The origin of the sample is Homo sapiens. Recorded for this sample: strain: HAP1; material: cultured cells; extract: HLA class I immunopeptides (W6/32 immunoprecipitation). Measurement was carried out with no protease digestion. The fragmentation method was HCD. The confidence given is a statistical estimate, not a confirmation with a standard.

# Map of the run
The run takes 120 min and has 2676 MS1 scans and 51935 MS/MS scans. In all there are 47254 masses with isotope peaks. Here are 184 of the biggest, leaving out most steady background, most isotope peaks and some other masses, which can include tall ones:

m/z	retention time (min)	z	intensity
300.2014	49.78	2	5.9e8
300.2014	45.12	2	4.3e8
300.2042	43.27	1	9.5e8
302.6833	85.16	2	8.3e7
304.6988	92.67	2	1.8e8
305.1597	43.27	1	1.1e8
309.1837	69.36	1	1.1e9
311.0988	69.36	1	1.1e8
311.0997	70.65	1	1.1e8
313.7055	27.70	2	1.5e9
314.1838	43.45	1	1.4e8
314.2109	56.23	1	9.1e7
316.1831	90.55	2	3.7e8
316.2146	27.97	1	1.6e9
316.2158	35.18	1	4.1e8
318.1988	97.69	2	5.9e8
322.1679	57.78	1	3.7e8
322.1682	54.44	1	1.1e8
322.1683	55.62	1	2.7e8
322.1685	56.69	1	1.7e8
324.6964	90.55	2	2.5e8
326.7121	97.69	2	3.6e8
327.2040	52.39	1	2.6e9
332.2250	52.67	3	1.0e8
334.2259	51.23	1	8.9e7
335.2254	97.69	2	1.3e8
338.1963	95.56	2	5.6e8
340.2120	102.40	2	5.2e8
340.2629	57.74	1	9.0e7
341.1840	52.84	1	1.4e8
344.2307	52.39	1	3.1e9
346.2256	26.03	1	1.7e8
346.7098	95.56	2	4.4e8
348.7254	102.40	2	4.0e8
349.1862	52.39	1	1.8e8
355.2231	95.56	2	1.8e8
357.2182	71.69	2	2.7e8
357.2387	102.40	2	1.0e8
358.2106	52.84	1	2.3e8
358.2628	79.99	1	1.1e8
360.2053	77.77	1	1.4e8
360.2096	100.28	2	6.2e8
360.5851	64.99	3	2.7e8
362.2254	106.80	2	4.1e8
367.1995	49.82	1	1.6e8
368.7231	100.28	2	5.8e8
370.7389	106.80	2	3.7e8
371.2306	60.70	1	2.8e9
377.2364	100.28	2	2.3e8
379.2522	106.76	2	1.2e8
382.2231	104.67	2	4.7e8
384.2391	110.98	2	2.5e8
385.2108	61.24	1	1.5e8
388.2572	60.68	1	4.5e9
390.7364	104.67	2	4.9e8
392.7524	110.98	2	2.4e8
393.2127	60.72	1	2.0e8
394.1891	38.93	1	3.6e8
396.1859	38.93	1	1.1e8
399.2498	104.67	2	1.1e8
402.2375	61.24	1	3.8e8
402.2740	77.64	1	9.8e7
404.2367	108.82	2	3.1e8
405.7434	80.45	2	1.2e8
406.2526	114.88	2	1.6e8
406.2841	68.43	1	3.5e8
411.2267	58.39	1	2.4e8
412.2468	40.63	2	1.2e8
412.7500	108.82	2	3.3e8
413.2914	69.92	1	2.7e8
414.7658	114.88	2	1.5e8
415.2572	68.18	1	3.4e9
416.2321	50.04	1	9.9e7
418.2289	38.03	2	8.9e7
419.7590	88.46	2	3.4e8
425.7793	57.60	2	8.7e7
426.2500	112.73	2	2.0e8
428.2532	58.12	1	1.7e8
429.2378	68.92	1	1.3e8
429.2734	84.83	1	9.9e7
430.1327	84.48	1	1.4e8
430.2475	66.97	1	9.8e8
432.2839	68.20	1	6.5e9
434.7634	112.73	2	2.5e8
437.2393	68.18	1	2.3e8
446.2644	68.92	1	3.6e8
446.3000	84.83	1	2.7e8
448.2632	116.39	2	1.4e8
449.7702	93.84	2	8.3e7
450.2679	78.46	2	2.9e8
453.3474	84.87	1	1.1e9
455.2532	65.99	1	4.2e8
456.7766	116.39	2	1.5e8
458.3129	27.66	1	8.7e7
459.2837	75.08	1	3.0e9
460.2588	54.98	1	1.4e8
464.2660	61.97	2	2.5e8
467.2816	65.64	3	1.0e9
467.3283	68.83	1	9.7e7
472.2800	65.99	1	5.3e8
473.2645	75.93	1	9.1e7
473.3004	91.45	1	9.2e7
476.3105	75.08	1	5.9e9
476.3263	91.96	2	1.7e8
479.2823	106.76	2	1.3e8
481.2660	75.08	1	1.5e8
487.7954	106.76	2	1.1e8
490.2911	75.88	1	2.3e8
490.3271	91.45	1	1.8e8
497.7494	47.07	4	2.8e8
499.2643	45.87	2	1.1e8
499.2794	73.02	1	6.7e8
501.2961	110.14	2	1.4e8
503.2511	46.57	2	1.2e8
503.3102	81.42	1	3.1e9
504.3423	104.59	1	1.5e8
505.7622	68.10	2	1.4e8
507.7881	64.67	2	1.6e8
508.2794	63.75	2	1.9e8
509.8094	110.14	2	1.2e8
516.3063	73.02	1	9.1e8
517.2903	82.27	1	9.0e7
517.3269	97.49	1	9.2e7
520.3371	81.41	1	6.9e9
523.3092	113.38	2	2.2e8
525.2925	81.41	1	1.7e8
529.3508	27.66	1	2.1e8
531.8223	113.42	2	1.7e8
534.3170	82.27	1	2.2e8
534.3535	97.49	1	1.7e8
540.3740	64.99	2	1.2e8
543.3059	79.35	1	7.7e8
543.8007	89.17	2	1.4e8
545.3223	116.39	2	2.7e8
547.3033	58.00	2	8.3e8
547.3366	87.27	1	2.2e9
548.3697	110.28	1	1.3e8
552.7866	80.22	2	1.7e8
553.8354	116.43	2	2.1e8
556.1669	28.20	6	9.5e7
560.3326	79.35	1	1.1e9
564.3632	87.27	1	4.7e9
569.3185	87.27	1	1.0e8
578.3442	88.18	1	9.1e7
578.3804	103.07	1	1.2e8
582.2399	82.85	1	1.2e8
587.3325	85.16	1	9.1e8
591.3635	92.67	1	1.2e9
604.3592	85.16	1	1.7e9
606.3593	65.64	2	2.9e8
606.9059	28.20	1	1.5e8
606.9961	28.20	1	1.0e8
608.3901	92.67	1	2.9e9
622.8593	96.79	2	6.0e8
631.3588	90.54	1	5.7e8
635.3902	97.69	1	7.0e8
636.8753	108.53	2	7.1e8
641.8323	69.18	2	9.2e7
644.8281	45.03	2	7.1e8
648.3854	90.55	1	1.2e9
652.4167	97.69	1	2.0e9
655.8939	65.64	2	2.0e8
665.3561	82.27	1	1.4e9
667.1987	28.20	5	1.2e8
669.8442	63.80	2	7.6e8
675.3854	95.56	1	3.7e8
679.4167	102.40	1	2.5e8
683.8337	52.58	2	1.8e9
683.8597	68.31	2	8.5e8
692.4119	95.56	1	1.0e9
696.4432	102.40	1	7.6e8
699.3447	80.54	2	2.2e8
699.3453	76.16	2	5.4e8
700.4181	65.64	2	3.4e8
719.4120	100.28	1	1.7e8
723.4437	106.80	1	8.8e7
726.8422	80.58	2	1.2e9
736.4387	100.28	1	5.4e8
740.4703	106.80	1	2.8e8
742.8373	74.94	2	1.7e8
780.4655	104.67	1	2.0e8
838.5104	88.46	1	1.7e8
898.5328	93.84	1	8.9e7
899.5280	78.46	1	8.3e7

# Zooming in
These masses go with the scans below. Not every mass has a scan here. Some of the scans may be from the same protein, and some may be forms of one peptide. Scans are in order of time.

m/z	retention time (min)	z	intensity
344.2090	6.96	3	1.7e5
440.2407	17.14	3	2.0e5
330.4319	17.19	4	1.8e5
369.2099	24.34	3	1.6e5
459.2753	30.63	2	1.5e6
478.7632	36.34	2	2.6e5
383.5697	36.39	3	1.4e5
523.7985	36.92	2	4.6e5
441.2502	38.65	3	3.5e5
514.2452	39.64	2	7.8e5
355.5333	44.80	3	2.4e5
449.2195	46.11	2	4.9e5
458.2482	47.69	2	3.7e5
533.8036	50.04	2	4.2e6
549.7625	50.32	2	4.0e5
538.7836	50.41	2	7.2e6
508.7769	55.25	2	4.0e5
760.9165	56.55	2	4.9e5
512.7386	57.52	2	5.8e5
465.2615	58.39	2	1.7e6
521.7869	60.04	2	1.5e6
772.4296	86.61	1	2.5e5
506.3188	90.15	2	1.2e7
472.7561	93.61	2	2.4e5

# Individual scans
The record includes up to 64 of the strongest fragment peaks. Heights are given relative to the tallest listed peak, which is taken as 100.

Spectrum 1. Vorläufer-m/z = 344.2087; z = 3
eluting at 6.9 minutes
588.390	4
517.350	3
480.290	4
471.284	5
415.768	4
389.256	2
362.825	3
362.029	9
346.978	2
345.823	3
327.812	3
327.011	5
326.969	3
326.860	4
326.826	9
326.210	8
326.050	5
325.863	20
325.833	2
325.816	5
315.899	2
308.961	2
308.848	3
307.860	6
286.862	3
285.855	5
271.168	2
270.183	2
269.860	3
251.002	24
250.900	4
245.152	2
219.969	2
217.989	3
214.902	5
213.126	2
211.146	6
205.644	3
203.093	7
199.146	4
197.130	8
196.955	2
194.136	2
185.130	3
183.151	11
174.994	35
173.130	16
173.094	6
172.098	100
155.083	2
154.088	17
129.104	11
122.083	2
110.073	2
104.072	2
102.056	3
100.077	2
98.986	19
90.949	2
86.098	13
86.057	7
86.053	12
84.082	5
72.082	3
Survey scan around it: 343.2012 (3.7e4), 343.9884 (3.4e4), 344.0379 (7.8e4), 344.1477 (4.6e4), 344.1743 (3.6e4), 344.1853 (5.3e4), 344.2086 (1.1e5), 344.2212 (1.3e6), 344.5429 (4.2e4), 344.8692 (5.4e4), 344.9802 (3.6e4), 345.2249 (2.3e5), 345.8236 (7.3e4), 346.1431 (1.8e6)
Assigned peaks:
389.26: y3 +TRL
517.35: y4 +K
588.39: y5 +A
415.77: y7++ +NK
480.29: y8++ +E
471.28: y8-H2O++
173.09: a2
84.08: Imm-K-NH3
86.10: Imm-L/I
102.06: Imm-E
Sequences that fit:
- AENKAKTRL [very likely]

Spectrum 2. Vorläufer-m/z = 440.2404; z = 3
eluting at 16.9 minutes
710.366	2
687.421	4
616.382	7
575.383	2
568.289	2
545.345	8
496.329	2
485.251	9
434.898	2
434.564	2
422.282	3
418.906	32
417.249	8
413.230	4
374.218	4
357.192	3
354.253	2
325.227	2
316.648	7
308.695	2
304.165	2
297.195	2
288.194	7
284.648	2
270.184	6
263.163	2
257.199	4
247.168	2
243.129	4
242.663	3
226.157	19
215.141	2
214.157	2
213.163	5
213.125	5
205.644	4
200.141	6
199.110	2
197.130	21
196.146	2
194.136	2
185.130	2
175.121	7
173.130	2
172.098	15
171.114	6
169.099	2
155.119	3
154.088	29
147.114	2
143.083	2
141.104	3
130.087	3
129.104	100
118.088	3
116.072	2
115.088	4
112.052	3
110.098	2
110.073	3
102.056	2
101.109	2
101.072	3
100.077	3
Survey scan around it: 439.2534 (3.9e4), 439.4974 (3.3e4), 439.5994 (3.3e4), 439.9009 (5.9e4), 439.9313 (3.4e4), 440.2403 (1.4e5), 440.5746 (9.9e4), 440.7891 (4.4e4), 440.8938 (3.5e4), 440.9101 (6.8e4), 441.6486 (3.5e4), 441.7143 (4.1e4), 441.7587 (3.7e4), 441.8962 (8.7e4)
Assigned peaks:
175.12: y1 +R
304.17: y2 +E
417.25: y3 +L
545.35: y4 +K
616.38: y5 +A
308.70: y5++
687.42: y6 +A
357.19: b3 +REA
485.25: b4 +Q
243.13: b4++
316.65: b5++ +M[Oxidation]
568.29: b5-CH4SO
710.37: b7-CH4SO
418.91: p-CH4SO+++
434.56: p-NH3+++
101.07: Imm-Q
101.11: Imm-K
102.06: Imm-E
434.90: p-NH3+++ isotope
Sequences that fit:
- REAQM[Oxidation]AAKLER [very likely]

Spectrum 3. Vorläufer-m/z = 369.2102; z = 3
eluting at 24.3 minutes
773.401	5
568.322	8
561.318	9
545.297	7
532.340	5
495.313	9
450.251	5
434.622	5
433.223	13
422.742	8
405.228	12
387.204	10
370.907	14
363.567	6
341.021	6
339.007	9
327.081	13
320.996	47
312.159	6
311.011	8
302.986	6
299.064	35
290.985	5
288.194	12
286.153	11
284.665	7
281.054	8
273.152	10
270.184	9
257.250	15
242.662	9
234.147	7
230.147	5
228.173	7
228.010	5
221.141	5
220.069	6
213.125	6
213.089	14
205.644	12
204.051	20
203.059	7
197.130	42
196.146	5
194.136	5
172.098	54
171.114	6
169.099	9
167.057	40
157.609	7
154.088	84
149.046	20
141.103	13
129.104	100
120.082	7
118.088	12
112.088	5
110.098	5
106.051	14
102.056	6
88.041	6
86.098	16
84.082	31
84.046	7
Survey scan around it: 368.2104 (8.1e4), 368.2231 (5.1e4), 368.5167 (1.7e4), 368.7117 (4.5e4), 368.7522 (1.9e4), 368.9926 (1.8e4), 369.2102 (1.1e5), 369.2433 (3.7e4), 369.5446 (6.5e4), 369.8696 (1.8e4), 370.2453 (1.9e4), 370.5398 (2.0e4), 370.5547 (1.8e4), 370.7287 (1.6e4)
Assigned peaks:
106.05: y1 +S
234.15: y2 +K
545.30: y5 +PDV
273.15: y5++
286.15: b2 +RE
433.22: b3 +F
561.32: b4 +K
773.40: b6 +PD
387.20: b6++
88.04: y1-H2O
405.23: a3
84.05: Imm-E-H2O
84.08: Imm-K-NH3
102.06: Imm-E
112.09: Imm-R-NH3
120.08: Imm-F
Sequences that fit:
- REFKPDVKS [very likely]

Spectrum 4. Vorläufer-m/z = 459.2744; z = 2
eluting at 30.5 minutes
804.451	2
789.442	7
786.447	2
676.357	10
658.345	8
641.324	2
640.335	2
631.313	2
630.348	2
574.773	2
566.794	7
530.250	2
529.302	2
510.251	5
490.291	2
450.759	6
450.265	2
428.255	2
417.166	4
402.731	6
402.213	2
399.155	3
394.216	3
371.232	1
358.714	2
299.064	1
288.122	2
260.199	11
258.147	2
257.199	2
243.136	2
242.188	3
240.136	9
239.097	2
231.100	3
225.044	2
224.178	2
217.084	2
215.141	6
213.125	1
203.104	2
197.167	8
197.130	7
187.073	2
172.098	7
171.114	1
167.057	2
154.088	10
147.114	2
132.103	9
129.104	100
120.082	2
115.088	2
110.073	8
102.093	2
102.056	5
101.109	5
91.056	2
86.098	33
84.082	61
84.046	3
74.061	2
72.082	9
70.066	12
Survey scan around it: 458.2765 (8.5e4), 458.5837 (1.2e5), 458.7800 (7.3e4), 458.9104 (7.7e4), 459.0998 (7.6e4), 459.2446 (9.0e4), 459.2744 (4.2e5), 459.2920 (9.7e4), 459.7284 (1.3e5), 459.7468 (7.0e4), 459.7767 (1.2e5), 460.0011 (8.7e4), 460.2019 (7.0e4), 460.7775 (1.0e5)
Assigned peaks:
132.10: y1 +L
260.20: y2 +K
490.29: y4 +TE
676.36: y6 +GE
789.44: y7 +L
242.19: b2 +KL
428.26: b4 +GE
529.30: b5 +T
658.35: b6 +E
786.45: b7 +K
371.23: y3-H2O
224.18: b2-H2O
640.34: b6-H2O
641.32: b6-NH3
101.11: a1
630.35: a6
450.27: p-H2O++
450.76: p-NH3++
288.12: int(GET)
417.17: int(GETE)
74.06: Imm-T
84.05: Imm-E-H2O
84.08: Imm-K-NH3
86.10: Imm-L/I
102.06: Imm-E
Sequences that fit:
- KLGETEKL [near certain]

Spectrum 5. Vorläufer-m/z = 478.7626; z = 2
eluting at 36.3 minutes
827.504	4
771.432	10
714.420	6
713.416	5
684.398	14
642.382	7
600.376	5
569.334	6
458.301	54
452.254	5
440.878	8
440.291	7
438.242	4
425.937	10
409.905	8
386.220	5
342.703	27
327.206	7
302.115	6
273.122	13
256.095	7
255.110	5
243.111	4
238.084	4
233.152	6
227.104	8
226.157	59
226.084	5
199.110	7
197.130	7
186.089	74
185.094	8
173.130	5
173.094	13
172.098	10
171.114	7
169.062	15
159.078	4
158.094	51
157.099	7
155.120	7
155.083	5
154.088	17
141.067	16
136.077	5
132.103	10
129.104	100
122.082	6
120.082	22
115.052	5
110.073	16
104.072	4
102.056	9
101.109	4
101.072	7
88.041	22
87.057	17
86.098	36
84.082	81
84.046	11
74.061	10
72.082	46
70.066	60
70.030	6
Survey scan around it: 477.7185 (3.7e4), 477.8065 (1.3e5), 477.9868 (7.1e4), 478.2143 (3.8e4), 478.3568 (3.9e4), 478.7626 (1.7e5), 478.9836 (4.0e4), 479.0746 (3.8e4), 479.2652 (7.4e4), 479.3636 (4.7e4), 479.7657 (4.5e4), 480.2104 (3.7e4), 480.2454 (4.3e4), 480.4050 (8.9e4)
Assigned peaks:
132.10: y1 +L
233.15: y2 +T
458.30: y4 +PK
684.40: y6 +PE
342.70: y6++
771.43: y7 +S
386.22: y7++
186.09: b2 +NA
273.12: b3 +S
440.29: y4-H2O
569.33: y5-H2O
169.06: b2-NH3
255.11: b3-H2O
256.10: b3-NH3
87.06: a1
158.09: a2
141.07: int(AS-H2O)
157.10: int(SP-CO)
159.08: int(AS)
185.09: int(SP)
199.11: int(PE-CO)
226.16: int(PK)
227.10: int(PE)
327.21: int(PKT)
452.25: int(PEPK)
70.07: Imm-P
74.06: Imm-T
84.05: Imm-E-H2O
84.08: Imm-K-NH3
86.10: Imm-L/I
101.11: Imm-K
102.06: Imm-E
Sequences that fit:
- NASPEPKTL [near certain]

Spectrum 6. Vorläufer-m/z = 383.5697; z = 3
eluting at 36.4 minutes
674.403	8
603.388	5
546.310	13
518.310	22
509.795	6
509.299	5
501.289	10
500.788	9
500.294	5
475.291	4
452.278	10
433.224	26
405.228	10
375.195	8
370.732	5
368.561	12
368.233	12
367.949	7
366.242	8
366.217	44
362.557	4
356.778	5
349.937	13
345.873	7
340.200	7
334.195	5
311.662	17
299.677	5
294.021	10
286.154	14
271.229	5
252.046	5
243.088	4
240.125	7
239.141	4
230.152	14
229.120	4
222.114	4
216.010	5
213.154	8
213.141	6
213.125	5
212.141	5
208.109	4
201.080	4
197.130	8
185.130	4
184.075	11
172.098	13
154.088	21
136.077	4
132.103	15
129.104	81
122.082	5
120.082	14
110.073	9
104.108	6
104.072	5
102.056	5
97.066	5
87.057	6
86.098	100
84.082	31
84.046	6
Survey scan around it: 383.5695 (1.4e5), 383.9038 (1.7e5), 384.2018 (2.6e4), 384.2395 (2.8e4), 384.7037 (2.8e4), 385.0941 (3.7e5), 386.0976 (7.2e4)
Assigned peaks:
132.10: y1 +L
475.29: y4 +TKN
603.39: y5 +K
286.15: b2 +RE
433.22: b3 +F
546.31: b4 +L
674.40: b5 +K
452.28: b7++ +TK
509.30: b8++ +N
229.12: y2-NH3
208.11: b3-H2O++
500.29: b8-H2O++
500.79: b8-NH3++
405.23: a3
518.31: a4
84.05: Imm-E-H2O
84.08: Imm-K-NH3
86.10: Imm-L/I
87.06: Imm-N
102.06: Imm-E
120.08: Imm-F
501.29: b8-NH3++ isotope
509.80: b8++ isotope
Sequences that fit:
- REFLKTKNL [near certain]

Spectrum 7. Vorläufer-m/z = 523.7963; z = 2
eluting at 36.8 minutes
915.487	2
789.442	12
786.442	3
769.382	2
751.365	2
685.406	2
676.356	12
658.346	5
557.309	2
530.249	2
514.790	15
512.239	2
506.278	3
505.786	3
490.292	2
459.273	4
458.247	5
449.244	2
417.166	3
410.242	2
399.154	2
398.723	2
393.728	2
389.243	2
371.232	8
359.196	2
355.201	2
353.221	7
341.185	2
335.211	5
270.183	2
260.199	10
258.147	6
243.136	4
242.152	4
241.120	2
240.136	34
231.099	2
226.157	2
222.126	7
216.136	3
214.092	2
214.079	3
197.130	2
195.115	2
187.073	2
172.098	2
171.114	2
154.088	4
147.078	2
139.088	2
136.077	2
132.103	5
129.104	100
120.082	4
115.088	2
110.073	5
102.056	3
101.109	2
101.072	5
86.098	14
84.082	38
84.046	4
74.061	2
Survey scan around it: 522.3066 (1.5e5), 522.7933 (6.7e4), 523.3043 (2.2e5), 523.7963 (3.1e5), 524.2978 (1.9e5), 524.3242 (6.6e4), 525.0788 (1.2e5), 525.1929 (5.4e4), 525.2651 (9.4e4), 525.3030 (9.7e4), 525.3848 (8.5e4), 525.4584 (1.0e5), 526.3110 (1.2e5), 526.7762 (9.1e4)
Compared with scan 4, the neutral mass is about 129.04 Da heavier. Shared peaks include scan 4's y1, y2, y4, y6 and y7. Moved by the same mass: that scan's b2 to 371.23 (b3 here), b5 to 658.35 (b6 here), b7 to 915.49 (b8 here).
Assigned peaks:
132.10: y1 +L
260.20: y2 +K
389.24: y3 +E
490.29: y4 +T
676.36: y6 +GE
789.44: y7 +L
459.27: y8++ +K
258.15: b2 +EK
371.23: b3 +L
658.35: b6 +GET
915.49: b8 +EK
458.25: b8++
240.14: b2-H2O
241.12: b2-NH3
353.22: b3-H2O
410.24: b4-H2O
769.38: b7-H2O
449.24: b8-H2O++
102.06: a1
514.79: p-H2O++
341.19: int(TEK-H2O)
359.20: int(TEK)
417.17: int(GETE)
74.06: Imm-T
84.05: Imm-E-H2O
84.08: Imm-K-NH3
86.10: Imm-L/I
101.11: Imm-K
Sequences that fit:
- EKLGETEKL [near certain]

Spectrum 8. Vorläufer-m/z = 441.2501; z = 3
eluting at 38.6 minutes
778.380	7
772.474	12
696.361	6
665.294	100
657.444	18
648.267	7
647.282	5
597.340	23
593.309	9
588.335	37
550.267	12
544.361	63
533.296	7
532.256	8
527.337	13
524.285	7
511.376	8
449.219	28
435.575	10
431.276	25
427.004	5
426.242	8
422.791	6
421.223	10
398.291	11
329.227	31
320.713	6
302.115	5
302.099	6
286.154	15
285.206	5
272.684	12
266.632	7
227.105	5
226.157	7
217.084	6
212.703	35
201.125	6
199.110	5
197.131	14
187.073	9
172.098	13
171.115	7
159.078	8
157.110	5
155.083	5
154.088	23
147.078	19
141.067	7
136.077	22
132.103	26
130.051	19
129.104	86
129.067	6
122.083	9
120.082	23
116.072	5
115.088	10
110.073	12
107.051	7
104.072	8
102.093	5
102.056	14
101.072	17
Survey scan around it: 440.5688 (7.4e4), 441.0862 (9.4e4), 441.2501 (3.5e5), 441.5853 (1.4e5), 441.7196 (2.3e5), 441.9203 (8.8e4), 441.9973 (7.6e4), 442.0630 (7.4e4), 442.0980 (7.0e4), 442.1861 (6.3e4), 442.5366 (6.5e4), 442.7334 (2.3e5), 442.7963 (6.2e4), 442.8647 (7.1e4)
Assigned peaks:
147.08: y1 +Q
431.28: y3 +RK
544.36: y4 +I
272.68: y4++
657.44: y5 +I
329.23: y5++
772.47: y6 +D
286.15: b2 +RE
449.22: b3 +Y
550.27: b4 +T
665.29: b5 +D
778.38: b6 +I
524.29: b8++ +IR
588.34: b9++ +K
129.07: y1-H2O
130.05: y1-NH3
527.34: y4-NH3
320.71: y5-NH3++
532.26: b4-H2O
266.63: b4-H2O++
647.28: b5-H2O
648.27: b5-NH3
421.22: a3
435.58: p-NH3+++
217.08: int(TD)
285.21: int(RK)
398.29: int(IRK)
511.38: int(IIRK)
101.07: Imm-Q
102.06: Imm-E
136.08: Imm-Y
Sequences that fit:
- REYTDIIRKQ [near certain]

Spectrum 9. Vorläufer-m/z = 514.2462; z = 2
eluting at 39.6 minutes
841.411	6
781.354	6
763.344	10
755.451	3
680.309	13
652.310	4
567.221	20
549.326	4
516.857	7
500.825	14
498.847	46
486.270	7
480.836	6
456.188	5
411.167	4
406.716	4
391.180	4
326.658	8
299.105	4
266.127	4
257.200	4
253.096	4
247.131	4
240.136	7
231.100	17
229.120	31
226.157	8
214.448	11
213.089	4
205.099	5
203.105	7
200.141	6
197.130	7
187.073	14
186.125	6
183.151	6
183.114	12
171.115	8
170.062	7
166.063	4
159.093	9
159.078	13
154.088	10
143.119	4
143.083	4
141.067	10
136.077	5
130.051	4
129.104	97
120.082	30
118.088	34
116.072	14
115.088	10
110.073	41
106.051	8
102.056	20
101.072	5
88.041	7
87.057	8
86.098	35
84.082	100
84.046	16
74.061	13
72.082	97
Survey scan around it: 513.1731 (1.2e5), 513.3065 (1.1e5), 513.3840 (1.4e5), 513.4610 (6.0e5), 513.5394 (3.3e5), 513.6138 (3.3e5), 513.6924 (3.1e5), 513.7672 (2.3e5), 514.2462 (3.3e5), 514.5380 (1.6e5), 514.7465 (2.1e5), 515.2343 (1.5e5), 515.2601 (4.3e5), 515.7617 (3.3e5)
Assigned peaks:
118.09: y1 +V
247.13: y2 +E
841.41: y7
187.07: b2 +GE
567.22: b5 +DHQ
680.31: b6 +I
781.35: b7 +T
391.18: b7++
229.12: y2-H2O
763.34: b7-H2O
159.08: a2
652.31: a6
72.08: Imm-V
74.06: Imm-T
84.05: Imm-E-H2O
86.10: Imm-L/I
88.04: Imm-D
101.07: Imm-Q
102.06: Imm-E
110.07: Imm-H
Sequences that fit:
- GEDHQITEV [near certain]

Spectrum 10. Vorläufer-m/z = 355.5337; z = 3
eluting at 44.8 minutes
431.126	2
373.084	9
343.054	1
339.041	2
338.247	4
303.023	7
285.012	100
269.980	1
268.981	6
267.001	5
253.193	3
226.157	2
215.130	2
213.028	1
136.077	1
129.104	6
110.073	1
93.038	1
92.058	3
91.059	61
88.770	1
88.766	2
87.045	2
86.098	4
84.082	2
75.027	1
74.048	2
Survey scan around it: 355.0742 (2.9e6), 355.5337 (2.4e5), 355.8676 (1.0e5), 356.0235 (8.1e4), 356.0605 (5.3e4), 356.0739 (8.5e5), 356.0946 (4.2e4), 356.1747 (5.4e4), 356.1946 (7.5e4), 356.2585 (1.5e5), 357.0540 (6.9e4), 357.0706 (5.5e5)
Assigned peaks:
84.08: Imm-K-NH3
86.10: Imm-L/I
110.07: Imm-H
Sequences that fit:
- VEDHINPKL [toss-up]

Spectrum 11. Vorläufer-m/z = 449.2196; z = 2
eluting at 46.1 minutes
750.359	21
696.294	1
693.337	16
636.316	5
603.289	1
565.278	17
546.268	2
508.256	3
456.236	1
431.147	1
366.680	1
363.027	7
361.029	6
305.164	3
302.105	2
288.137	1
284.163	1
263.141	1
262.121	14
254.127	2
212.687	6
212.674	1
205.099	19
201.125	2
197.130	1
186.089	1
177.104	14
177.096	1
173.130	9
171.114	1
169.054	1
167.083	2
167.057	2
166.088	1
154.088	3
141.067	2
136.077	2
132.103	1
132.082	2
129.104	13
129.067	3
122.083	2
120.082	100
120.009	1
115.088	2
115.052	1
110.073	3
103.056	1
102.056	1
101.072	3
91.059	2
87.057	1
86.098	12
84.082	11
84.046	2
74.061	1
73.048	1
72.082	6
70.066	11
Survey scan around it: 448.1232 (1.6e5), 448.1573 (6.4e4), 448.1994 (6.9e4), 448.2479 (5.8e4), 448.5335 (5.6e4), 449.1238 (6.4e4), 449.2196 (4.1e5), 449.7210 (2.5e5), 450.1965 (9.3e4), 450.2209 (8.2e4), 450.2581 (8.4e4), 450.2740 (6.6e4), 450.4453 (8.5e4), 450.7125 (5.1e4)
Assigned peaks:
166.09: y1 +F
508.26: y4 +GRE
565.28: y5 +G
636.32: y6 +A
693.34: y7 +G
750.36: y8 +G
205.10: b2 +FG
262.12: b3 +G
366.68: b8++
177.10: a2
87.06: int(GG-CO)
101.07: int(GA-CO)
115.05: int(GG)
129.07: int(GA)
186.09: int(GGA)
84.05: Imm-E-H2O
102.06: Imm-E
120.08: Imm-F
Sequences that fit:
- FGGAGGREF [near certain]

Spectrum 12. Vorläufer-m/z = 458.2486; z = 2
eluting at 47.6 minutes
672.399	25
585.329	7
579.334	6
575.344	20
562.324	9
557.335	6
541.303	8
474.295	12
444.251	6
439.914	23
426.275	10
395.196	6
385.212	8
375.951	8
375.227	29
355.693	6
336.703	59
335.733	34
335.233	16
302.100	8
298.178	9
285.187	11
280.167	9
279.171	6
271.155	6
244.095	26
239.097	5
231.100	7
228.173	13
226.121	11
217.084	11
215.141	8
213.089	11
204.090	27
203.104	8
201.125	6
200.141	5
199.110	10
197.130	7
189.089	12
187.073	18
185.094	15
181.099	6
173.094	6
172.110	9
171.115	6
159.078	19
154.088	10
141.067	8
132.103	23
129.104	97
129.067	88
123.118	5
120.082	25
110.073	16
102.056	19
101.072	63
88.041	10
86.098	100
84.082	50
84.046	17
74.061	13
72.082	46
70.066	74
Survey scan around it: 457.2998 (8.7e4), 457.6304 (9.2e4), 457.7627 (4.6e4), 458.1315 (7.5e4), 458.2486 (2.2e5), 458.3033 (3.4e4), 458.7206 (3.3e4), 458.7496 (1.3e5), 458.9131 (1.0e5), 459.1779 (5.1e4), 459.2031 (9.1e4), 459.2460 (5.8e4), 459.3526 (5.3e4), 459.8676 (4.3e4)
Assigned peaks:
132.10: y1 +L
375.23: y3 +KD
474.30: y4 +V
575.34: y5 +T
672.40: y6 +P
336.70: y6++
129.07: b2 +GA
244.10: b3 +D
557.34: y5-H2O
279.17: y5-H2O++
385.21: y7-H2O++
101.07: a2
159.08: int(AD-CO)
171.12: int(PT-CO)
181.10: int(PT-H2O)
185.09: int(DP-CO)
187.07: int(AD)
199.11: int(PT)
201.13: int(TV)
213.09: int(DP)
228.17: int(VK)
280.17: int(PTV-H2O)
298.18: int(PTV)
426.28: int(PTVK)
444.25: int(TVKD)
541.30: int(PTVKD)
70.07: Imm-P
72.08: Imm-V
74.06: Imm-T
84.08: Imm-K-NH3
86.10: Imm-L/I
88.04: Imm-D
Sequences that fit:
- GADPTVKDL [near certain]

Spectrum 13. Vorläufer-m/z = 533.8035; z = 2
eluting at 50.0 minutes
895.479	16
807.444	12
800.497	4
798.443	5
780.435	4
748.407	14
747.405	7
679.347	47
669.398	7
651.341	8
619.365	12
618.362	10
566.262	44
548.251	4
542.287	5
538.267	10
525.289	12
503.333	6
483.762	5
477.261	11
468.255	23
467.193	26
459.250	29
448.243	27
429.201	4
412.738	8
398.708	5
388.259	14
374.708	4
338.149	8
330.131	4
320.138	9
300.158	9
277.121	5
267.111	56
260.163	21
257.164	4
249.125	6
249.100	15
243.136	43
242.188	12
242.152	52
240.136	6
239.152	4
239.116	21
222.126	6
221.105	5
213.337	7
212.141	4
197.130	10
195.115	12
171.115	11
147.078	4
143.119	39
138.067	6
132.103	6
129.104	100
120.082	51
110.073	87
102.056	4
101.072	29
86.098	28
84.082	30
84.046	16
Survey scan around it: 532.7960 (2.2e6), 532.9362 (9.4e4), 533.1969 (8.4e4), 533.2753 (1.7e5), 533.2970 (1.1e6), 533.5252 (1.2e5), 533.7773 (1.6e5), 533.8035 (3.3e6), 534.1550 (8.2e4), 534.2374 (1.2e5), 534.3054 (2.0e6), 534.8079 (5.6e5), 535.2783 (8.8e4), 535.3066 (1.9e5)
Assigned peaks:
132.10: y1 +L
260.16: y2 +Q
388.26: y3 +K
800.50: y7
267.11: b2 +HE
338.15: b3 +A
467.19: b4 +E
566.26: b5 +V
679.35: b6 +L
807.44: b7 +K
468.26: b8++ +Q
242.15: y2-H2O
243.14: y2-NH3
249.10: b2-H2O
320.14: b3-H2O
548.25: b5-H2O
459.25: b8-H2O++
239.12: a2
538.27: a5
525.29: p-NH3++
242.19: int(LK)
257.16: int(KQ)
300.16: int(AEV)
330.13: int(EAE)
429.20: int(EAEV)
84.05: Imm-E-H2O
84.08: Imm-K-NH3
86.10: Imm-L/I
101.07: Imm-Q
102.06: Imm-E
110.07: Imm-H
Sequences that fit:
- HEAEVLKQL [near certain]

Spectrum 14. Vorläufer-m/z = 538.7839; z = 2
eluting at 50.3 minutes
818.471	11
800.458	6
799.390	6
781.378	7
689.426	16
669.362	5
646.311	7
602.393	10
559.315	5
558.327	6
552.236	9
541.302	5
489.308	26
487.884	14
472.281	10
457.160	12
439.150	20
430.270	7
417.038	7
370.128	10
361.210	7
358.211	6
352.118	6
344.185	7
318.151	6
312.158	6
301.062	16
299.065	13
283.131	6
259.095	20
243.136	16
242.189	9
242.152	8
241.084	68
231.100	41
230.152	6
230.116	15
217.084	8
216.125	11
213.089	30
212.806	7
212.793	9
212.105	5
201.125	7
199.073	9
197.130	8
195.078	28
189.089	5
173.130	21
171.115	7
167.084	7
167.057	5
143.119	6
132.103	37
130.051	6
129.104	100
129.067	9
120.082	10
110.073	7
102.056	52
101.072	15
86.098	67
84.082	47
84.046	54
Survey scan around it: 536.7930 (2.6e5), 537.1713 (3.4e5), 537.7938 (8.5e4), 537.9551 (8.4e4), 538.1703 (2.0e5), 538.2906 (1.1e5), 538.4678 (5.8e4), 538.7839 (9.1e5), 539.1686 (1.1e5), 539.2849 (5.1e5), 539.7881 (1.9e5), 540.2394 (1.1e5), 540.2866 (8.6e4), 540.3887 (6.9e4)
Assigned peaks:
132.10: y1 +L
361.21: y3 +TQ
489.31: y4 +K
602.39: y5 +L
689.43: y6 +S
818.47: y7 +E
259.10: b2 +EE
242.15: y2-H2O
243.14: y2-NH3
344.19: y3-NH3
472.28: y4-NH3
800.46: y7-H2O
241.08: b2-H2O
370.13: b3-H2O
457.16: b4-H2O
799.39: b7-H2O
102.06: a1
231.10: a2
173.13: int(SL-CO)
189.09: int(ES-CO)
199.07: int(ES-H2O)
201.13: int(SL)
212.11: int(TQ-H2O)
217.08: int(ES)
230.12: int(TQ)
230.15: int(KT)
242.19: int(LK)
358.21: int(KTQ)
430.27: int(SLKT)
84.05: Imm-E-H2O
84.08: Imm-K-NH3
86.10: Imm-L/I
101.07: Imm-Q
Sequences that fit:
- EEESLKTQL [near certain]

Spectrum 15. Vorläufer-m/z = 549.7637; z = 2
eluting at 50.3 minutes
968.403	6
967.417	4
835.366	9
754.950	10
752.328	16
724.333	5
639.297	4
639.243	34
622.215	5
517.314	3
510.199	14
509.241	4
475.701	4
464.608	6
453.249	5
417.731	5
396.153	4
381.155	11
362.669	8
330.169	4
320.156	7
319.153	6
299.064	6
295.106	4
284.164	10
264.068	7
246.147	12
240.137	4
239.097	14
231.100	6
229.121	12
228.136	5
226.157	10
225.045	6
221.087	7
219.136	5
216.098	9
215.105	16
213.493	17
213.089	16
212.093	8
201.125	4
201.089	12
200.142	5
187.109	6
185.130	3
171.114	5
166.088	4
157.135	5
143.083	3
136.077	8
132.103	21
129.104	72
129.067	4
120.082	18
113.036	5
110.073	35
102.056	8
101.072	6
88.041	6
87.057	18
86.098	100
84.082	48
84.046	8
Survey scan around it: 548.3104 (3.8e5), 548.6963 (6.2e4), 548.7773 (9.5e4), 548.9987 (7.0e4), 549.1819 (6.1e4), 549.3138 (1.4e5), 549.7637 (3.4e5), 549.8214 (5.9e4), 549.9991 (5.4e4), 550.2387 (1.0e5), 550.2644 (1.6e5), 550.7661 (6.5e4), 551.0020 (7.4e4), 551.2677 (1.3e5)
Assigned peaks:
132.10: y1 +L
246.15: y2 +N
381.16: b3 +NEH
510.20: b4 +E
639.24: b5 +E
752.33: b6 +I
967.42: b8 +TN
228.14: y2-H2O
229.12: y2-NH3
330.17: y3-NH3
622.22: b5-NH3
835.37: b7-H2O
475.70: b8-NH3++
87.06: a1
216.10: a2
724.33: a6
396.15: int(EHE)
509.24: int(HEEI)
84.05: Imm-E-H2O
86.10: Imm-L/I
102.06: Imm-E
110.07: Imm-H
Sequences that fit:
- NEHEEITNL [near certain]

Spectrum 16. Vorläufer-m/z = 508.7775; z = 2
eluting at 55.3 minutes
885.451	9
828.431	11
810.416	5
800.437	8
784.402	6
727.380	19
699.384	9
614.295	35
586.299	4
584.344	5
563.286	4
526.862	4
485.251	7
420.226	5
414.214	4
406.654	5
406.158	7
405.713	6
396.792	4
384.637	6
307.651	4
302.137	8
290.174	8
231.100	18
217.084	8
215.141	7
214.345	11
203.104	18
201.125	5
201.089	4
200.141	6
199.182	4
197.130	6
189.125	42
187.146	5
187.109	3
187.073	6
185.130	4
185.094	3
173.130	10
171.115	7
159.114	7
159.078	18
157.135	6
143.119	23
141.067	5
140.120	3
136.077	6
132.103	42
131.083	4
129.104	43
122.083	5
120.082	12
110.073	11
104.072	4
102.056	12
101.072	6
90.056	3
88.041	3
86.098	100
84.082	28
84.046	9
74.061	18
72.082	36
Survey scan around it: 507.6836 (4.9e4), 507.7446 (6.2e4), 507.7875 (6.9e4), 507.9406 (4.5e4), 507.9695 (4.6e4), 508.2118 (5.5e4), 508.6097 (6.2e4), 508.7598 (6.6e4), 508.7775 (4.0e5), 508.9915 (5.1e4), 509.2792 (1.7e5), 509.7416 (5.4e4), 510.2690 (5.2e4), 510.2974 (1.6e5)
Assigned peaks:
132.10: y1 +L
189.13: y2 +G
290.17: y3 +T
414.21: b3 +REQ
485.25: b4 +A
614.30: b5 +E
307.65: b5++
727.38: b6 +L
828.43: b7 +T
885.45: b8 +G
171.12: y2-H2O
810.42: b7-H2O
405.71: b7-H2O++
586.30: a5
699.38: a6
800.44: a7
74.06: Imm-T
84.05: Imm-E-H2O
86.10: Imm-L/I
101.07: Imm-Q
102.06: Imm-E
Sequences that fit:
- REQAELTGL [near certain]

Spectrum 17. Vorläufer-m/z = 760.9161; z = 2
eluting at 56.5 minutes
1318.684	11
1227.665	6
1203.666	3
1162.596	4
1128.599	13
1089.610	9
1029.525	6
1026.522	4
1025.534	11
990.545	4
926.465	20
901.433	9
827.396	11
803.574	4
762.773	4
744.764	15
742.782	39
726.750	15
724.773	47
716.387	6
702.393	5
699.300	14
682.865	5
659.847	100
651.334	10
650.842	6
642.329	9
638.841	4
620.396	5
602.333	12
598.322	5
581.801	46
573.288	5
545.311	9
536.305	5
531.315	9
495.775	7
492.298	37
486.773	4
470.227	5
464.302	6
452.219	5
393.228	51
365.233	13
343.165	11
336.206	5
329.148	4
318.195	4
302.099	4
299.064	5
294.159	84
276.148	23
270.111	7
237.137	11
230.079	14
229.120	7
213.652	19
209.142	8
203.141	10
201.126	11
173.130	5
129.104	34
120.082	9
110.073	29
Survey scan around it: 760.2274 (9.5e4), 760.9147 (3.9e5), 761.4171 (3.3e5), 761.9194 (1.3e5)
Assigned peaks:
203.14: y2 +IA
901.43: y9
1029.53: y10 +K
1128.60: y11 +V
1227.67: y12 +V
682.87: y13++ +H
294.16: b3 +GVH
393.23: b4 +V
492.30: b5 +V
620.40: b6 +K
990.55: b10
495.78: b10++
1089.61: b11 +V
545.31: b11++
1203.67: b12 +N
602.33: b12++
1318.68: b13 +D
659.85: b13++
716.39: b14++ +I
276.15: b3-H2O
486.77: b10-H2O++
536.31: b11-H2O++
650.84: b13-H2O++
651.33: b13-NH3++
129.10: a2
365.23: a4
464.30: a5
173.13: int(TV-CO)
201.13: int(TV)
209.14: int(VH-CO)
229.12: int(DI)
230.08: int(ND)
237.14: int(VH)
270.11: int(PGD)
329.15: int(VND)
336.21: int(VHV)
343.17: int(NDI)
470.23: int(PGDTV)
110.07: Imm-H
Sequences that fit:
- GVHVVKPGDTVNDIA [near certain]

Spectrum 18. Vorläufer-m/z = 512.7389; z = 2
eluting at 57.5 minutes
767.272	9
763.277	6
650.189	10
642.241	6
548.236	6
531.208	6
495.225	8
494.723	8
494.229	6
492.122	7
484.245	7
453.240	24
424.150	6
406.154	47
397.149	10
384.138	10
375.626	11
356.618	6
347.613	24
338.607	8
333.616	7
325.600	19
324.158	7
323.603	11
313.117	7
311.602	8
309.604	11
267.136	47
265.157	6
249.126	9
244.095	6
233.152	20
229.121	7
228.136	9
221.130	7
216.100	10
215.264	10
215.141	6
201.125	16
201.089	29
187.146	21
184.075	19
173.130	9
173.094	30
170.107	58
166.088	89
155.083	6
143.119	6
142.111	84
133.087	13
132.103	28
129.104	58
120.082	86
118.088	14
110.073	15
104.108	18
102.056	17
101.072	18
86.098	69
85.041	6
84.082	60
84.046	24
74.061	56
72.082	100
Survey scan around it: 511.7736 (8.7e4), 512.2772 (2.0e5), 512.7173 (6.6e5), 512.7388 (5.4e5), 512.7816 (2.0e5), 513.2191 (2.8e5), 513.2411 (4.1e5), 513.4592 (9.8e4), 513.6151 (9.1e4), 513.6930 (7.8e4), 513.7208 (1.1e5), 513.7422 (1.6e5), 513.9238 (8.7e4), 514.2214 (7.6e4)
Assigned peaks:
166.09: y1 +F
267.14: y2 +T
201.09: b2 +AE
531.21: b5 +ENS
249.13: y2-H2O
642.24: b6-NH3
173.09: a2
72.08: Imm-V
74.06: Imm-T
84.05: Imm-E-H2O
101.07: Imm-Q
102.06: Imm-E
120.08: Imm-F
Sequences that fit:
- AEENSQVTF [near certain]

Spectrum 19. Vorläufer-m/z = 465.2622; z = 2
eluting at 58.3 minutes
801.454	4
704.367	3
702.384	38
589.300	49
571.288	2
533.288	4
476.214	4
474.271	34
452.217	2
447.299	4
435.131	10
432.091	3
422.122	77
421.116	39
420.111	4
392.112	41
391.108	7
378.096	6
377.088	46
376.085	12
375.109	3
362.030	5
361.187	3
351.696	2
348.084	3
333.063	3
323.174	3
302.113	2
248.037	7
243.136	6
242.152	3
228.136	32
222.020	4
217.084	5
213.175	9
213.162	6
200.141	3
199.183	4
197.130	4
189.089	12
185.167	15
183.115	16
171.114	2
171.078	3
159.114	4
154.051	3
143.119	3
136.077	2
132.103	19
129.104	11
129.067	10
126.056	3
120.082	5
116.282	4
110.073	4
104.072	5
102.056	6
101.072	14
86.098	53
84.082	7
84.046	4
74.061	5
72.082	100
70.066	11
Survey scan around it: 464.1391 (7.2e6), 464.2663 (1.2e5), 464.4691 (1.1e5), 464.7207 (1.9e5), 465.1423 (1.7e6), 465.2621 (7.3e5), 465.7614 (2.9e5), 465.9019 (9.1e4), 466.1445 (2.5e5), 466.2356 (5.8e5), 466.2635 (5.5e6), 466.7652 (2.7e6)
Assigned peaks:
132.10: y1 +L
474.27: y4 +GRE
589.30: y5 +D
702.38: y6 +L
351.70: y6++
801.45: y7 +V
129.07: b2 +GA
228.14: b3 +V
243.14: y2-H2O
571.29: y5-H2O
101.07: a2
200.14: a3
143.12: int(AV-CO)
171.11: int(AV)
185.17: int(VL-CO)
213.16: int(VL)
72.08: Imm-V
84.05: Imm-E-H2O
86.10: Imm-L/I
102.06: Imm-E
Sequences that fit:
- GAVLDGREL [near certain]

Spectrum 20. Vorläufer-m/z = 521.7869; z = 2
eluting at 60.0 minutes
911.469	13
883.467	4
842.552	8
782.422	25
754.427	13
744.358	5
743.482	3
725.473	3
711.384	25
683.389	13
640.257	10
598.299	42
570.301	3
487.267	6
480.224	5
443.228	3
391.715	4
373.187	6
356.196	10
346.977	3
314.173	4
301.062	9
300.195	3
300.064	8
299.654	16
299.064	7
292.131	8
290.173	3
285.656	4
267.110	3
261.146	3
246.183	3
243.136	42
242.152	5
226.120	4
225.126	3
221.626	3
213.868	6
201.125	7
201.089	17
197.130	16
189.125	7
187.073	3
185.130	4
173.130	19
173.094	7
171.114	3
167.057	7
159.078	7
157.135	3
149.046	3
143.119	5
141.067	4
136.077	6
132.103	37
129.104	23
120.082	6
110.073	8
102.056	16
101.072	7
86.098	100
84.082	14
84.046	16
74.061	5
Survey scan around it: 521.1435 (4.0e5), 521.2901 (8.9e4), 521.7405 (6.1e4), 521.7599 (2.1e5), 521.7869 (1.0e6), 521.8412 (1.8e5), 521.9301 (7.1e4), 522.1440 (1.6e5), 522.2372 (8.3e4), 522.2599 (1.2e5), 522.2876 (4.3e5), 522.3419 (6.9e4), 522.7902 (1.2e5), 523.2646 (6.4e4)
Assigned peaks:
132.10: y1 +L
261.15: y2 +E
373.19: b3 +RES
598.30: b5 +PQ
299.65: b5++
711.38: b6 +L
356.20: b6++
782.42: b7 +A
391.72: b7++
911.47: b8 +E
243.14: y2-H2O
314.17: y3-H2O
570.30: a5
683.39: a6
754.43: a7
883.47: a8
157.14: int(LA-CO)
173.09: int(AE-CO)
185.13: int(LA)
201.09: int(AE)
226.12: int(PQ)
242.15: int(QL)
84.05: Imm-E-H2O
86.10: Imm-L/I
101.07: Imm-Q
102.06: Imm-E
Sequences that fit:
- RESPQLAEL [near certain]

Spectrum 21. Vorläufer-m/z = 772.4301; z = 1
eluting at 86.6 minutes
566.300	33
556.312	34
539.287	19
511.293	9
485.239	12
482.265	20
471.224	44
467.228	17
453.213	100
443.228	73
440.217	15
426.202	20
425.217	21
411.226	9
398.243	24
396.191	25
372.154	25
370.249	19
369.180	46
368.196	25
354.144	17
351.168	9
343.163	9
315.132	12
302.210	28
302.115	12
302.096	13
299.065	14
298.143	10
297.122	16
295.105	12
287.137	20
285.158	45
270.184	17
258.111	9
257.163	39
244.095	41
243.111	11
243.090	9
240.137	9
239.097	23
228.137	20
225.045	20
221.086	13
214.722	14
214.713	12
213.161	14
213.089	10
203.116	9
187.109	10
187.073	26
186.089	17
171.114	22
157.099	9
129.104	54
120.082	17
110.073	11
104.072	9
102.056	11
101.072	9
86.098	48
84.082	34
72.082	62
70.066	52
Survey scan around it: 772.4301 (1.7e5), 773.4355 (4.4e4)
Assigned peaks:
302.21: y3 +LGL
187.07: b2 +GE
244.10: b3 +G
315.13: b4 +A
372.15: b5 +G
471.22: b6 +V
171.11: y2-H2O
297.12: b4-H2O
354.14: b5-H2O
453.21: b6-H2O
566.30: b7-H2O
287.14: a4
443.23: a6
186.09: int(GAG)
228.14: int(AGV)
258.11: int(EGA)
270.18: int(GVL)
285.16: int(GAGV)
72.08: Imm-V
86.10: Imm-L/I
102.06: Imm-E
Sequences that fit:
- GEGAGVLGL [near certain]

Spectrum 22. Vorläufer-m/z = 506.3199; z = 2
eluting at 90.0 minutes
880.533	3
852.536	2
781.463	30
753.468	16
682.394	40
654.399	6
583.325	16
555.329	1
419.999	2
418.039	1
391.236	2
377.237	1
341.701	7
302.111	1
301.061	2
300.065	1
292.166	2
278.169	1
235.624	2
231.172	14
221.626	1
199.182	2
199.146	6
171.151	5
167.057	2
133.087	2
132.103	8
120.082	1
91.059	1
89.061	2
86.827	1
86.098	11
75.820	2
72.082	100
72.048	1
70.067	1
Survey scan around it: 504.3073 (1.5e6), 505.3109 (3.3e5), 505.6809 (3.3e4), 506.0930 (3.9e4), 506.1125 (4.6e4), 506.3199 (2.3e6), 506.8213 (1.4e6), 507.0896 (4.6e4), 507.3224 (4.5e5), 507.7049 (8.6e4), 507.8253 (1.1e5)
Assigned peaks:
132.10: y1 +L
231.17: y2 +V
583.33: b5
682.39: b6 +V
781.46: b7 +V
880.53: b8 +V
555.33: a5
654.40: a6
753.47: a7
852.54: a8
171.15: int(VV-CO)
199.15: int(VV)
70.07: Imm-P
72.08: Imm-V
86.10: Imm-L/I
Sequences that fit:
- QLMPLVVVL [very likely]

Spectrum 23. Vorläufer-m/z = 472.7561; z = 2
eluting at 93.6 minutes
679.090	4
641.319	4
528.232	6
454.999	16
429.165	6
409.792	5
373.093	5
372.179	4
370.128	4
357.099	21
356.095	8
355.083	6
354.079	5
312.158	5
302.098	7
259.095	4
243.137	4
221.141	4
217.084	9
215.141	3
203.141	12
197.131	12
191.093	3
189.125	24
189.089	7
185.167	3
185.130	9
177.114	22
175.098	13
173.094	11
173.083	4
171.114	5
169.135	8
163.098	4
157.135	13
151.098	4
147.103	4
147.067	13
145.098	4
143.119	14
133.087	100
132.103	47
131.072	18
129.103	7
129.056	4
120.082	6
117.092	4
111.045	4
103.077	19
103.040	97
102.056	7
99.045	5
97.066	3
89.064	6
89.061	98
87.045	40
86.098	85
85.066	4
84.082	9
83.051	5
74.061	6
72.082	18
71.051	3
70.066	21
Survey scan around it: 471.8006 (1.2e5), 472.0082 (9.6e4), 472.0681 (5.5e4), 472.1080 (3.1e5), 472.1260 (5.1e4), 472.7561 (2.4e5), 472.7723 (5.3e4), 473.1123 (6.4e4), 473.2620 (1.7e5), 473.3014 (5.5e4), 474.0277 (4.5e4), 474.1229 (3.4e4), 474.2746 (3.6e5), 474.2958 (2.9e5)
Assigned peaks:
132.10: y1 +L
203.14: y2 +A
217.08: b2 +SE
429.17: b4 +DP
528.23: b5 +V
641.32: b6 +L
185.13: y2-H2O
189.09: a2
312.16: int(DPV)
70.07: Imm-P
72.08: Imm-V
74.06: Imm-T
86.10: Imm-L/I
102.06: Imm-E
Sequences that fit:
- SEDPVLTAL [near certain]

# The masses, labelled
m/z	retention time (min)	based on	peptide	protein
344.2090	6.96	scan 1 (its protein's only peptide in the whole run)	AENKAKTRL	MYO9A (rests on one peptide)
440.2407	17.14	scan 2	REAQM[Oxidation]AAKLER	STMN1
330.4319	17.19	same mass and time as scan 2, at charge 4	REAQM[Oxidation]AAKLER	STMN1
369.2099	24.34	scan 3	REFKPDVKS	TTC3
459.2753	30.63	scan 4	KLGETEKL	KPNA2
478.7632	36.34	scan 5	NASPEPKTL	CLSPN
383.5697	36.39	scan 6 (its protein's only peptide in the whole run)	REFLKTKNL	ENTR1 (rests on one peptide)
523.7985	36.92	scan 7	EKLGETEKL	KPNA2
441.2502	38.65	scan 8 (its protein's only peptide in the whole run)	REYTDIIRKQ	CDC34 (rests on one peptide)
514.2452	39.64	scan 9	GEDHQITEV	BCAT1
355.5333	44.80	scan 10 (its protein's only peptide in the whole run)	VEDHINPKL (uncertain)	POMT2, if the peptide is right (rests on one peptide)
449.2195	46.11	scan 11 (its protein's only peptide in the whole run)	FGGAGGREF	KLHL11 (rests on one peptide)
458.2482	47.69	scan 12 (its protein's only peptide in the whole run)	GADPTVKDL	ASB7 (rests on one peptide)
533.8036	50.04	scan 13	HEAEVLKQL	STMN1
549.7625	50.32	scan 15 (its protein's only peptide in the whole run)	NEHEEITNL	DDX42 (rests on one peptide)
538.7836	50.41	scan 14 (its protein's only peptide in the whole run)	EEESLKTQL	GNPTAB (rests on one peptide)
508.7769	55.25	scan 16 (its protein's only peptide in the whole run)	REQAELTGL	PGAM5 (rests on one peptide)
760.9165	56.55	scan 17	GVHVVKPGDTVNDIA	spa of Staphylococcus aureus, a contaminant
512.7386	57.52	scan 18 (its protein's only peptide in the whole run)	AEENSQVTF	CNTLN (rests on one peptide)
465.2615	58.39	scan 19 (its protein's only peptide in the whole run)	GAVLDGREL	SRSF2 (rests on one peptide)
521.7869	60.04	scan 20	RESPQLAEL	NUP205
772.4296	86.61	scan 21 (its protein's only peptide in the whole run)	GEGAGVLGL	INSM1 (rests on one peptide)
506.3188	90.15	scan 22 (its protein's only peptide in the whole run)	QLMPLVVVL	HRH1 (rests on one peptide)
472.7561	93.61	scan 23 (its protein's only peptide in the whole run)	SEDPVLTAL	TRPC3 (or a close relative) (rests on one peptide)

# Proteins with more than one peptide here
- Scans 2 and 13: 2 peptides of Stathmin (STMN1, P16949). These scans cover residues 64-72 and 112-122 of its 149 residues.
- Scans 4 and 7: 2 peptides of Importin subunit alpha-1 (KPNA2, P52292). These scans cover residues 452-460 of its 529 residues.